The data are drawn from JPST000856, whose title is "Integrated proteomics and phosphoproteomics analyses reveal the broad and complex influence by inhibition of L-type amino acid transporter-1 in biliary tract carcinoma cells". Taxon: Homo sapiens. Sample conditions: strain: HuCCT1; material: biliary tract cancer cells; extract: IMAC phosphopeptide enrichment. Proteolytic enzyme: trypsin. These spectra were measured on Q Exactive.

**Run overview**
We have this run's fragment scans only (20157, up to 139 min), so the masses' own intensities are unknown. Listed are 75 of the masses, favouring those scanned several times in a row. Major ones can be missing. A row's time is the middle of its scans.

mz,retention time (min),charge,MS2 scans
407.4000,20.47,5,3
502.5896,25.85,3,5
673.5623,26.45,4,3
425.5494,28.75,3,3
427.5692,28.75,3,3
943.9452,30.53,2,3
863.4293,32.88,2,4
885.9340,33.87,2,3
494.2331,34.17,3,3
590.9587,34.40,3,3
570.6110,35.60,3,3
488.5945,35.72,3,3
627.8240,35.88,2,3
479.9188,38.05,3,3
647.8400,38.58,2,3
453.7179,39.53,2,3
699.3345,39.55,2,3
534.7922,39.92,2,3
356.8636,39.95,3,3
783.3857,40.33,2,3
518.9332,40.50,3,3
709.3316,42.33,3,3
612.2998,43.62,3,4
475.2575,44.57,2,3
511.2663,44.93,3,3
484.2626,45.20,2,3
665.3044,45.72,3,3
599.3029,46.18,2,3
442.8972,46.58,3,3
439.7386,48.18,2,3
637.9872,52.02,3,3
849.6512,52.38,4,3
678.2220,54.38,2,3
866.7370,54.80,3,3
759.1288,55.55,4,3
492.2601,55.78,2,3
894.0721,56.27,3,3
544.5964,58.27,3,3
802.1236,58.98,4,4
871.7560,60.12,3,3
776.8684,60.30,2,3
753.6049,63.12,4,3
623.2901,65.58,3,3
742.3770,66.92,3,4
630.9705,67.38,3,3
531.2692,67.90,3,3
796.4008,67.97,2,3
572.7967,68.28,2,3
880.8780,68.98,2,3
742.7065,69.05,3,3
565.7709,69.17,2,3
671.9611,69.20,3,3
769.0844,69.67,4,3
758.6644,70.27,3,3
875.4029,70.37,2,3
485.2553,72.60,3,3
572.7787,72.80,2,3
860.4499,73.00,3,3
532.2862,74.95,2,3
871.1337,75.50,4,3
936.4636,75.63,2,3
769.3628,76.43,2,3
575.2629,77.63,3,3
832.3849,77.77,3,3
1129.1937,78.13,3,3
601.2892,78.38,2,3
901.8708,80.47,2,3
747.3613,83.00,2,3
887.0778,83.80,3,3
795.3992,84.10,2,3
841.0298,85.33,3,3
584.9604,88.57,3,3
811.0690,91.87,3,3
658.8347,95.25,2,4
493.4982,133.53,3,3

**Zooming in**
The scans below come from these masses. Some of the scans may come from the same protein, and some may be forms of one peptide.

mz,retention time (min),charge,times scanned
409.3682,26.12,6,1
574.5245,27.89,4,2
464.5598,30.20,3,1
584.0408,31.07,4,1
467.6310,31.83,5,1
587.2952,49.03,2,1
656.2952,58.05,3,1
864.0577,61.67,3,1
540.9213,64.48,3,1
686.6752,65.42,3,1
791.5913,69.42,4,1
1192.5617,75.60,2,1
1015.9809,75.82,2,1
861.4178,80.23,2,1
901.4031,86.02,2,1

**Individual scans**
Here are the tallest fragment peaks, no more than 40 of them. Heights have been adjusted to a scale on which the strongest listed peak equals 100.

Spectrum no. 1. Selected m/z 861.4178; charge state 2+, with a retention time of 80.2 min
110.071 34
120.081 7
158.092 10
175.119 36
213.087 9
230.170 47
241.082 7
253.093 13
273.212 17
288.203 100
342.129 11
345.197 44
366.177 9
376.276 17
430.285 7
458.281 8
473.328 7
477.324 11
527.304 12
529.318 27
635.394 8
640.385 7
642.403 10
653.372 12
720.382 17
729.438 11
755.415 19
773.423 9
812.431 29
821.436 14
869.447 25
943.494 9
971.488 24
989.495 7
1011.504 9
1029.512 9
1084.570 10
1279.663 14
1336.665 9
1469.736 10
Candidate: [+229.1629]-DIS[+79.9663]LDSELHDLR
Chance of being right: 99%
What each peak is:
110.071 34 imm. H
120.081 7 none
158.092 10 y1-NH3
175.119 36 y1
213.087 9 none
230.170 47 cleaved tag
241.082 7 none
253.093 13 internal-HD
273.212 17 none
288.203 100 y2
342.129 11 none
345.197 44 b1
366.177 9 internal-LHD
376.276 17 none
430.285 7 a2
458.281 8 b2
473.328 7 none
477.324 11 none
527.304 12 b3-H3PO4
529.318 27 none
635.394 8 none
640.385 7 b4-H3PO4
642.403 10 none
653.372 12 y5
720.382 17 none
729.438 11 none
755.415 19 b5-H3PO4
773.423 9 none
812.431 29 parent-H3PO4(2+)
821.436 14 none
869.447 25 y7
943.494 9 none
971.488 24 b7-H3PO4
989.495 7 none
1011.504 9 none
1029.512 9 none
1084.570 10 b8-H3PO4
1279.663 14 y11-H3PO4
1336.665 9 b10-H3PO4
1469.736 10 none

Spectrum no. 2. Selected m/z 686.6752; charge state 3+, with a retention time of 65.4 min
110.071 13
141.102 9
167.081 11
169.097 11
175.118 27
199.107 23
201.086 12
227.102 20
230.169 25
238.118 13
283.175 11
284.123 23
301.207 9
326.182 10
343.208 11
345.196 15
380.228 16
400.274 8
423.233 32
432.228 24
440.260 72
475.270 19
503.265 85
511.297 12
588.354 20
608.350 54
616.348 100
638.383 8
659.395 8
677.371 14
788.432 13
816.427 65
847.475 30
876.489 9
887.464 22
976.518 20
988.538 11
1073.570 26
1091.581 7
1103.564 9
Candidate: [+229.1629]-DSALAEAPEGLS[+79.9663]PAPPAR
Chance of being right: 99%
What each peak is:
110.071 13 none
141.102 9 internal-AP-CO
167.081 11 none
169.097 11 internal-AP
175.118 27 y1
199.107 23 internal-PE-CO
201.086 12 internal-AE
227.102 20 internal-PE
230.169 25 cleaved tag
238.118 13 none
283.175 11 none
284.123 23 internal-PEG
301.207 9 none
326.182 10 y3-NH3
343.208 11 y3
345.196 15 b1
380.228 16 none
400.274 8 none
423.233 32 y4-NH3
432.228 24 b2
440.260 72 y4
475.270 19 a3
503.265 85 b3
511.297 12 y5
588.354 20 a4
608.350 54 y6
616.348 100 b4
638.383 8 none
659.395 8 none
677.371 14 y7-H3PO4
788.432 13 a6
816.427 65 b6
847.475 30 y9-H3PO4
876.489 9 none
887.464 22 b7
976.518 20 y10-H3PO4
988.538 11 none
1073.570 26 y11-H3PO4
1091.581 7 none
1103.564 9 none

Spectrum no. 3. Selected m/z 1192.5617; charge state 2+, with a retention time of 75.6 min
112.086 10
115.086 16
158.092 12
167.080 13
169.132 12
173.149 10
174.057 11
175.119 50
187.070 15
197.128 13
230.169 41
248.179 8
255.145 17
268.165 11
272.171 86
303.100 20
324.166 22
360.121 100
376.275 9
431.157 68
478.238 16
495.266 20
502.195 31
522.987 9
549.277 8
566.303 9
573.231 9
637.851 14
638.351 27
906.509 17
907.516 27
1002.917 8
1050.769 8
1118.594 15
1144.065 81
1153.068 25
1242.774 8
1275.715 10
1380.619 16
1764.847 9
Candidate: [+42.0106]-MEGAAAPVAGDRPDLGLGAPGS[+79.9663]PR
Chance of being right: 99%
What each peak is:
112.086 10 imm. R-NH3
115.086 16 none
158.092 12 y1-NH3
167.080 13 none
169.132 12 internal-PV-CO
173.149 10 none
174.057 11 b1
175.119 50 y1
187.070 15 internal-EG
197.128 13 internal-PV
230.169 41 none
248.179 8 none
255.145 17 y2-NH3
268.165 11 internal-APV
272.171 86 y2
303.100 20 b2
324.166 22 none
360.121 100 b3
376.275 9 none
431.157 68 b4
478.238 16 none
495.266 20 y5-H3PO4
502.195 31 b5
522.987 9 none
549.277 8 none
566.303 9 y6-H3PO4
573.231 9 b6
637.851 14 y13-H3PO4(2+)
638.351 27 none
906.509 17 y10-H3PO4
907.516 27 none
1002.917 8 none
1050.769 8 none
1118.594 15 y12-H3PO4
1144.065 81 none
1153.068 25 none
1242.774 8 none
1275.715 10 none
1380.619 16 b14
1764.847 9 none

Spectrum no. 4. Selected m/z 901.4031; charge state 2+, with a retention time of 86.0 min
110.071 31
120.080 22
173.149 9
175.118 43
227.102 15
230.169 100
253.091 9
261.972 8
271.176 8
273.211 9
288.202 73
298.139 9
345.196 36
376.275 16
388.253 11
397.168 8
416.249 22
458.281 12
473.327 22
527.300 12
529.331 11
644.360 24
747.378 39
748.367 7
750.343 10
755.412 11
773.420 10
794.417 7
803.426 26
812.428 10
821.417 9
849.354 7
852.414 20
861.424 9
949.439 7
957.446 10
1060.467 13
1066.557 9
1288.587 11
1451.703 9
Against scan 1, the neutral mass is about 79.97 Da heavier. Shared peaks include scan 1's b1, b2, y1 and y2.
Candidate: [+229.1629]-DIS[+79.9663]LDS[+79.9663]ELHDLR
Chance of being right: 99%
What each peak is:
110.071 31 imm. H
120.080 22 none
173.149 9 none
175.118 43 y1
227.102 15 none
230.169 100 cleaved tag
253.091 9 none
261.972 8 none
271.176 8 y2-NH3
273.211 9 none
288.202 73 y2
298.139 9 none
345.196 36 b1
376.275 16 none
388.253 11 none
397.168 8 none
416.249 22 none
458.281 12 b2
473.327 22 none
527.300 12 b3-H3PO4
529.331 11 none
644.360 24 none
747.378 39 none
748.367 7 none
750.343 10 none
755.412 11 b5-H3PO4
773.420 10 none
794.417 7 none
803.426 26 none
812.428 10 none
821.417 9 none
849.354 7 none
852.414 20 parent-H3PO4(2+)
861.424 9 none
949.439 7 none
957.446 10 none
1060.467 13 none
1066.557 9 none
1288.587 11 none
1451.703 9 none

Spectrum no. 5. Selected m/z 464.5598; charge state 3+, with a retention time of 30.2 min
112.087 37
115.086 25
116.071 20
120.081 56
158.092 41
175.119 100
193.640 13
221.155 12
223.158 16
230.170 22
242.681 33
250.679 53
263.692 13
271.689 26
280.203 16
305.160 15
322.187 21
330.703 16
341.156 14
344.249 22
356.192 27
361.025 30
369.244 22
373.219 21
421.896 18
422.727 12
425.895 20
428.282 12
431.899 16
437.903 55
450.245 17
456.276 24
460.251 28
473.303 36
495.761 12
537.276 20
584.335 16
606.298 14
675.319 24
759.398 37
Candidate: [+229.1629]-RSQSS[+79.9663]SQFR
Chance of being right: 85%
Other candidates: [+229.1629]-RSQSSS[+79.9663]QFR (5%); [+229.1629]-RSQS[+79.9663]SSQFR (5%)
The peaks do not settle the modification site.
What each peak is, assuming the first:
112.087 37 imm. R-NH3
115.086 25 none
116.071 20 none
120.081 56 imm. F
158.092 41 y1-NH3
175.119 100 y1
193.640 13 b1(2+)
221.155 12 none
223.158 16 none
230.170 22 cleaved tag
242.681 33 none
250.679 53 none
263.692 13 none
271.689 26 none
280.203 16 none
305.160 15 y2-NH3
322.187 21 y2
330.703 16 none
341.156 14 none
344.249 22 none
356.192 27 none
361.025 30 none
369.244 22 none
373.219 21 none
421.896 18 none
422.727 12 b6-H3PO4(2+)
425.895 20 none
428.282 12 none
431.899 16 parent-H3PO4(3+)
437.903 55 none
450.245 17 y3
456.276 24 b2-NH3
460.251 28 none
473.303 36 b2
495.761 12 none
537.276 20 y4
584.335 16 b3-NH3
606.298 14 y5-H3PO4
675.319 24 none
759.398 37 none

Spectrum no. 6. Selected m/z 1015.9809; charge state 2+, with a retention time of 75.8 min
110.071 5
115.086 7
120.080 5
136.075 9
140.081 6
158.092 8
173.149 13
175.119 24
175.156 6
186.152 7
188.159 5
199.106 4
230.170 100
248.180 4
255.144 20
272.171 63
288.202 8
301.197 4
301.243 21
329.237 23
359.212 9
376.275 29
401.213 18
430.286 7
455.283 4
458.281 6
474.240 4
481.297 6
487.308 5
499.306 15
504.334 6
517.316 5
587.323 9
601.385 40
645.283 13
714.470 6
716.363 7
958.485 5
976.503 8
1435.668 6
Candidate: [+229.1629]-VTSPT[+79.9663]TYVLDEDEPR
Chance of being right: 35%
Other candidates: [+229.1629]-VTSPTT[+79.9663]YVLDEDEPR (25%); [+229.1629]-VTSPTTY[+79.9663]VLDEDEPR (25%); [+229.1629]-VTS[+79.9663]PTTYVLDEDEPR (10%)
The peaks do not settle the modification site.
What each peak is, assuming the first:
110.071 5 none
115.086 7 none
120.080 5 none
136.075 9 imm. Y
140.081 6 none
158.092 8 y1-NH3
173.149 13 none
175.119 24 y1
175.156 6 none
186.152 7 none
188.159 5 none
199.106 4 none
230.170 100 cleaved tag
248.180 4 none
255.144 20 y2-NH3
272.171 63 y2
288.202 8 none
301.197 4 none
301.243 21 a1
329.237 23 b1
359.212 9 none
376.275 29 none
401.213 18 y3
430.286 7 b2
455.283 4 none
458.281 6 none
474.240 4 none
481.297 6 none
487.308 5 none
499.306 15 b3-H2O
504.334 6 none
517.316 5 b3
587.323 9 none
601.385 40 none
645.283 13 y5
714.470 6 none
716.363 7 none
958.485 5 none
976.503 8 none
1435.668 6 none

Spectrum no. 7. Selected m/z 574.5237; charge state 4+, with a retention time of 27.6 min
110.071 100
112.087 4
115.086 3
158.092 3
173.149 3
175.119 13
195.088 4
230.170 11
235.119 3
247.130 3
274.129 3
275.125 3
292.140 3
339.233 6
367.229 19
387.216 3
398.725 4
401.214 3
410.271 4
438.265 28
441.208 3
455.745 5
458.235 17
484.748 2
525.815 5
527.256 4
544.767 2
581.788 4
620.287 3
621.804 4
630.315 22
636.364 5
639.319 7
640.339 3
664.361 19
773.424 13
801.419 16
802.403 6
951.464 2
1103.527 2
Candidate: [+229.1629]-HAPEHHPGHGDRLS[+79.9663]PGER
Chance of being right: 99%
What each peak is:
110.071 100 imm. H
112.087 4 imm. R-NH3
115.086 3 none
158.092 3 y1-NH3
173.149 3 none
175.119 13 y1
195.088 4 internal-GH
230.170 11 cleaved tag
235.119 3 internal-HP
247.130 3 internal-HH-CO
274.129 3 none
275.125 3 internal-HH
292.140 3 internal-HPG
339.233 6 a1
367.229 19 b1
387.216 3 none
398.725 4 y7-H3PO4(2+)
401.214 3 b5(2+)
410.271 4 a2
438.265 28 b2
441.208 3 y4-NH3
455.745 5 none
458.235 17 y4
484.748 2 y9-H3PO4(2+)
525.815 5 none
527.256 4 y5-H3PO4
544.767 2 none
581.788 4 y11-H3PO4(2+)
620.287 3 internal-PGHGDR
621.804 4 none
630.315 22 y12-H3PO4(2+)
636.364 5 a4
639.319 7 none
640.339 3 y6-H3PO4
664.361 19 b4
773.424 13 a5
801.419 16 b5
802.403 6 none
951.464 2 none
1103.527 2 none

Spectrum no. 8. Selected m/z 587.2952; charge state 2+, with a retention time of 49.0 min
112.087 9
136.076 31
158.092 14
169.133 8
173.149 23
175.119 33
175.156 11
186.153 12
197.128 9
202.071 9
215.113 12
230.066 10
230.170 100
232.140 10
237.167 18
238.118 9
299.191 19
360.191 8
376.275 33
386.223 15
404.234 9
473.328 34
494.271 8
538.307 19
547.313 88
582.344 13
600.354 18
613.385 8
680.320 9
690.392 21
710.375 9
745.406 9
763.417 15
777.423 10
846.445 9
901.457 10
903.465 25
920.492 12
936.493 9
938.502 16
Candidate: [+229.1629]-S[+79.9663]SPVYVGR
Chance of being right: 95%
Other candidates: [+229.1629]-SS[+79.9663]PVYVGR (5%)
The peaks do not settle the modification site.
What each peak is, assuming the first:
112.087 9 imm. R-NH3
136.076 31 imm. Y
158.092 14 y1-NH3
169.133 8 none
173.149 23 none
175.119 33 y1
175.156 11 none
186.153 12 none
197.128 9 none
202.071 9 none
215.113 12 y2-NH3
230.066 10 none
230.170 100 cleaved tag
232.140 10 y2
237.167 18 none
238.118 9 none
299.191 19 none
360.191 8 internal-PVY
376.275 33 none
386.223 15 b2-H3PO4
404.234 9 none
473.328 34 none
494.271 8 y4
538.307 19 parent-H3PO4(2+)
547.313 88 none
582.344 13 b4-H3PO4
600.354 18 none
613.385 8 none
680.320 9 b4
690.392 21 y6
710.375 9 none
745.406 9 b5-H3PO4
763.417 15 none
777.423 10 y7
846.445 9 none
901.457 10 none
903.465 25 none
920.492 12 none
936.493 9 none
938.502 16 none

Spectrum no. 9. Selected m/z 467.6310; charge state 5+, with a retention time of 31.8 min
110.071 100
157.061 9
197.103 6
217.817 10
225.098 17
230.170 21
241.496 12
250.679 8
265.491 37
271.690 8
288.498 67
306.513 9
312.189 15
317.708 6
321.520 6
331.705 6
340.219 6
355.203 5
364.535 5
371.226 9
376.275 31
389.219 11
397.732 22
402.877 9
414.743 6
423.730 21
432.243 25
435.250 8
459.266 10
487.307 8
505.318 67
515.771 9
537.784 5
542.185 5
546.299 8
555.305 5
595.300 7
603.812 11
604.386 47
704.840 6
Candidate: [+229.1629]-RRHDS[+79.9663]VENSDSHVEK[+229.1629] picked at isotope +1
Chance of being right: 95%
What each peak is:
110.071 100 imm. H
157.061 9 none
197.103 6 internal-SH-CO
217.817 10 none
225.098 17 internal-SH
230.170 21 cleaved tag
241.496 12 none
250.679 8 none
265.491 37 b4(3+)
271.690 8 b2(2+)
288.498 67 none
306.513 9 none
312.189 15 none
317.708 6 none
321.520 6 none
331.705 6 b3-NH3(2+)
340.219 6 b3(2+)
355.203 5 none
364.535 5 none
371.226 9 y4(2+)
376.275 31 y1
389.219 11 b4-NH3(2+)
397.732 22 b4(2+)
402.877 9 none
414.743 6 y5(2+)
423.730 21 none
432.243 25 b5-H3PO4(2+)
435.250 8 none
459.266 10 none
487.307 8 y2-H2O
505.318 67 y2
515.771 9 y7(2+)
537.784 5 none
542.185 5 none
546.299 8 b7-H3PO4(2+)
555.305 5 none
595.300 7 none
603.812 11 none
604.386 47 y3
704.840 6 none

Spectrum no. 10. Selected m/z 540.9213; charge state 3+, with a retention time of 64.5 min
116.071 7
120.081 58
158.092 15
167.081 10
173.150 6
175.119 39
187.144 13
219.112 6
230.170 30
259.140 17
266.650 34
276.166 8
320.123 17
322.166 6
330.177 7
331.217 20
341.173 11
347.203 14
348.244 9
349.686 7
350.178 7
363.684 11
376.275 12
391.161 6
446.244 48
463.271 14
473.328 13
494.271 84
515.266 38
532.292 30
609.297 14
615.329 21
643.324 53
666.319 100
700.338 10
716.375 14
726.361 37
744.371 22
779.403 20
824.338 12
Candidate: [+229.1629]-TDS[+79.9663]QTIGDFATR
Chance of being right: 99%
What each peak is:
116.071 7 none
120.081 58 imm. F
158.092 15 y1-NH3
167.081 10 none
173.150 6 none
175.119 39 y1
187.144 13 none
219.112 6 internal-FA
230.170 30 cleaved tag
259.140 17 y2-NH3
266.650 34 none
276.166 8 y2
320.123 17 internal-GDF
322.166 6 none
330.177 7 y3-NH3
331.217 20 b1
341.173 11 none
347.203 14 y3
348.244 9 none
349.686 7 none
350.178 7 none
363.684 11 none
376.275 12 none
391.161 6 internal-GDFA
446.244 48 b2
463.271 14 none
473.328 13 none
494.271 84 y4
515.266 38 b3-H3PO4
532.292 30 none
609.297 14 y5
615.329 21 none
643.324 53 b4-H3PO4
666.319 100 y6
700.338 10 none
716.375 14 none
726.361 37 none
744.371 22 b5-H3PO4
779.403 20 y7
824.338 12 b5-H2O

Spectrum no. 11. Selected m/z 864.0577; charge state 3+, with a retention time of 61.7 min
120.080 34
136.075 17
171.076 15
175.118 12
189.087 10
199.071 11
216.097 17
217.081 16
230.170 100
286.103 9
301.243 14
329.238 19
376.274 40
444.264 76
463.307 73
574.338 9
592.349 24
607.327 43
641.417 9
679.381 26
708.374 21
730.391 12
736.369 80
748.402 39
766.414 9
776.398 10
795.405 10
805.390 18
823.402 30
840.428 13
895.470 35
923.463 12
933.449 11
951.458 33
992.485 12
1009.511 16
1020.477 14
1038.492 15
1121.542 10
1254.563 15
Candidate: [+229.1629]-VDYESQSTDTQNFS[+79.9663]SESK[+229.1629]
Chance of being right: 95%
What each peak is:
120.080 34 imm. F
136.075 17 imm. Y
171.076 15 internal-ST-H2O
175.118 12 none
189.087 10 internal-ST
199.071 11 internal-ES-H2O
216.097 17 internal-SQ
217.081 16 internal-ES
230.170 100 cleaved tag
286.103 9 none
301.243 14 a1
329.238 19 b1
376.274 40 y1
444.264 76 b2
463.307 73 y2
574.338 9 y3-H2O
592.349 24 y3
607.327 43 b3
641.417 9 none
679.381 26 y4
708.374 21 a4
730.391 12 none
736.369 80 b4
748.402 39 y5-H3PO4
766.414 9 none
776.398 10 none
795.405 10 a5
805.390 18 b5-H2O
823.402 30 b5
840.428 13 none
895.470 35 y6-H3PO4
923.463 12 a6
933.449 11 b6-H2O
951.458 33 b6
992.485 12 none
1009.511 16 y7-H3PO4
1020.477 14 b7-H2O
1038.492 15 b7
1121.542 10 none
1254.563 15 b9

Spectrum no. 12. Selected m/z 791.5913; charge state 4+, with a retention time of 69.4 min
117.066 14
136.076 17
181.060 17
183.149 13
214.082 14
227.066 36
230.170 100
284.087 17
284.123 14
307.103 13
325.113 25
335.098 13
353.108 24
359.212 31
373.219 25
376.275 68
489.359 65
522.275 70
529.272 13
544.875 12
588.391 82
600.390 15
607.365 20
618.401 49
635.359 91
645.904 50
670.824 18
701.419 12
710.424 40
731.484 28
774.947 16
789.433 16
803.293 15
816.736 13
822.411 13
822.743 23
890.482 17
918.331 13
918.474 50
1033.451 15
Candidate: unidentified

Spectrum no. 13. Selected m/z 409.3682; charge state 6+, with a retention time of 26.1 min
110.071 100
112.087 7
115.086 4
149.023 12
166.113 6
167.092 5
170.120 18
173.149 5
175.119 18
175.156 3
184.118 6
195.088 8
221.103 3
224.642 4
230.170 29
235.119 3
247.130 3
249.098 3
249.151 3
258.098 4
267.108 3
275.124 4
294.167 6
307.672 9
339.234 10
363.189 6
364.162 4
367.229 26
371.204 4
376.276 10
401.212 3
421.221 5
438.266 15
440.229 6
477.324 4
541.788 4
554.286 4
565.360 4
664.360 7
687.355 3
Against scan 7, the neutral mass is about 156.10 Da heavier. Shared peaks include that scan's b1, b2, b4, b5(2+) and y1.
Candidate: [+229.1629]-HAPEHHPGHGDRLS[+79.9663]PGERR
Chance of being right: 90%
What each peak is:
110.071 100 imm. H
112.087 7 imm. R-NH3
115.086 4 none
149.023 12 none
166.113 6 y2(2+)
167.092 5 internal-GH-CO
170.120 18 none
173.149 5 none
175.119 18 y1
175.156 3 none
184.118 6 b1(2+)
195.088 8 internal-GH
221.103 3 none
224.642 4 none
230.170 29 cleaved tag
235.119 3 internal-HP
247.130 3 internal-HH-CO
249.098 3 internal-EH-H2O
249.151 3 none
258.098 4 none
267.108 3 internal-EH
275.124 4 internal-HH
294.167 6 none
307.672 9 y5(2+)
339.234 10 a1
363.189 6 none
364.162 4 internal-PEH
367.229 26 b1
371.204 4 none
376.276 10 none
401.212 3 b5(2+)
421.221 5 none
438.266 15 b2
440.229 6 none
477.324 4 none
541.788 4 none
554.286 4 none
565.360 4 none
664.360 7 b4
687.355 3 none

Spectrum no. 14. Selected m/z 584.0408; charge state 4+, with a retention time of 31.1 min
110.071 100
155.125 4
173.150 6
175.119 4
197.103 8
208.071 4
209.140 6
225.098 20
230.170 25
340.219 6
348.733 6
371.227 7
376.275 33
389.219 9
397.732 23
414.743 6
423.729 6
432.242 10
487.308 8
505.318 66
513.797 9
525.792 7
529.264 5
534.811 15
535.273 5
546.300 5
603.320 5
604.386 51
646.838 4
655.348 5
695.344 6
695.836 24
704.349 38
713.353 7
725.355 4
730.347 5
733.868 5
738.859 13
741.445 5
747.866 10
Candidate: [+229.1629]-RRHDS[+79.9663]VENSDSHVEK[+229.1629]
Chance of being right: 99%
What each peak is:
110.071 100 imm. H
155.125 4 none
173.150 6 none
175.119 4 none
197.103 8 internal-SH-CO
208.071 4 none
209.140 6 none
225.098 20 internal-SH
230.170 25 cleaved tag
340.219 6 b3(2+)
348.733 6 none
371.227 7 y4(2+)
376.275 33 y1
389.219 9 b4-NH3(2+)
397.732 23 b4(2+)
414.743 6 y5(2+)
423.729 6 none
432.242 10 b5-H3PO4(2+)
487.308 8 y2-H2O
505.318 66 y2
513.797 9 none
525.792 7 none
529.264 5 none
534.811 15 none
535.273 5 none
546.300 5 b7-H3PO4(2+)
603.320 5 b8-H3PO4(2+)
604.386 51 y3
646.838 4 b9-H3PO4(2+)
655.348 5 none
695.344 6 none
695.836 24 none
704.349 38 b10-H3PO4(2+)
713.353 7 none
725.355 4 none
730.347 5 none
733.868 5 none
738.859 13 none
741.445 5 y4
747.866 10 b11-H3PO4(2+)

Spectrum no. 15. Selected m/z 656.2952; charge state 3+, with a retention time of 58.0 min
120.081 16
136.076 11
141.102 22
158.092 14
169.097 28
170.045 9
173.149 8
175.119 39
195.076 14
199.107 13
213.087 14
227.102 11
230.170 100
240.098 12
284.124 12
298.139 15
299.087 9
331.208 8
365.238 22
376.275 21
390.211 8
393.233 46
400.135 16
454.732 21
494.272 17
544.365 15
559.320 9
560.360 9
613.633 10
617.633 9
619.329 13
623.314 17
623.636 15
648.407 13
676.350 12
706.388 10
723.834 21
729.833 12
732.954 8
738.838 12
Candidate: [+229.1629]-YPEGSS[+79.9663]EEREAFTR
Chance of being right: 55%
Other candidates: [+229.1629]-YPEGS[+79.9663]SEEREAFTR (45%)
The peaks do not settle the modification site.
What each peak is, assuming the first:
120.081 16 imm. F
136.076 11 imm. Y
141.102 22 none
158.092 14 y1-NH3
169.097 28 none
170.045 9 none
173.149 8 none
175.119 39 y1
195.076 14 none
199.107 13 internal-PE-CO
213.087 14 none
227.102 11 internal-PE
230.170 100 cleaved tag
240.098 12 none
284.124 12 internal-PEG
298.139 15 none
299.087 9 none
331.208 8 none
365.238 22 a1
376.275 21 none
390.211 8 y6(2+)
393.233 46 b1
400.135 16 none
454.732 21 y7(2+)
494.272 17 y4
544.365 15 none
559.320 9 none
560.360 9 none
613.633 10 none
617.633 9 none
619.329 13 b3
623.314 17 y5
623.636 15 parent-H3PO4(3+)
648.407 13 none
676.350 12 b4
706.388 10 none
723.834 21 b11-H3PO4(2+)
729.833 12 none
732.954 8 none
738.838 12 y13-H3PO4(2+)

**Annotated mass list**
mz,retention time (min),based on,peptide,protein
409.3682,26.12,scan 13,[+229.1629]-HAPEHHPGHGDRLS[+79.9663]PGERR,USP42
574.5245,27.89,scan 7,[+229.1629]-HAPEHHPGHGDRLS[+79.9663]PGER,USP42
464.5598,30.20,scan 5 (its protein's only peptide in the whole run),[+229.1629]-RSQSS[+79.9663]SQFR (site uncertain),PPP2R5E (rests on one peptide)
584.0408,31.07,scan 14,[+229.1629]-RRHDS[+79.9663]VENSDSHVEK[+229.1629],USP42
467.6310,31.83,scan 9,[+229.1629]-RRHDS[+79.9663]VENSDSHVEK[+229.1629] picked at isotope +1,USP42
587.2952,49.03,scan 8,[+229.1629]-S[+79.9663]SPVYVGR (site uncertain),TGM2
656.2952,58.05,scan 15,[+229.1629]-YPEGSS[+79.9663]EEREAFTR (site uncertain),TGM2
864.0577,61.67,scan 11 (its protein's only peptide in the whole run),[+229.1629]-VDYESQSTDTQNFS[+79.9663]SESK[+229.1629],IGFBP3 (rests on one peptide)
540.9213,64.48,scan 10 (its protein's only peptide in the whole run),[+229.1629]-TDS[+79.9663]QTIGDFATR,GAB1 (rests on one peptide)
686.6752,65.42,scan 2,[+229.1629]-DSALAEAPEGLS[+79.9663]PAPPAR,USP42
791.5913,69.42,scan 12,unknown,-
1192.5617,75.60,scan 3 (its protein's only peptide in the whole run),[+42.0106]-MEGAAAPVAGDRPDLGLGAPGS[+79.9663]PR,NUAK1 (rests on one peptide)
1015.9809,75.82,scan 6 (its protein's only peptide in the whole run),[+229.1629]-VTSPT[+79.9663]TYVLDEDEPR (site uncertain),AGTPBP1 (rests on one peptide)
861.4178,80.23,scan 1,[+229.1629]-DIS[+79.9663]LDSELHDLR,TRIP11
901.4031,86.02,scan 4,[+229.1629]-DIS[+79.9663]LDS[+79.9663]ELHDLR,TRIP11

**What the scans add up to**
- Scans 2, 7, 9, 13 and 14: 4 peptides of Ubiquitin carboxyl-terminal hydrolase 42 (USP42, Q9H9J4). These scans cover residues 845-862, 994-1012 and 1162-1176 of its 1324 residues.
- Scans 8 and 15: 2 peptides of Protein-glutamine gamma-glutamyltransferase 2 (TGM2, P21980). These scans cover residues 215-222 and 445-458 of its 687 residues.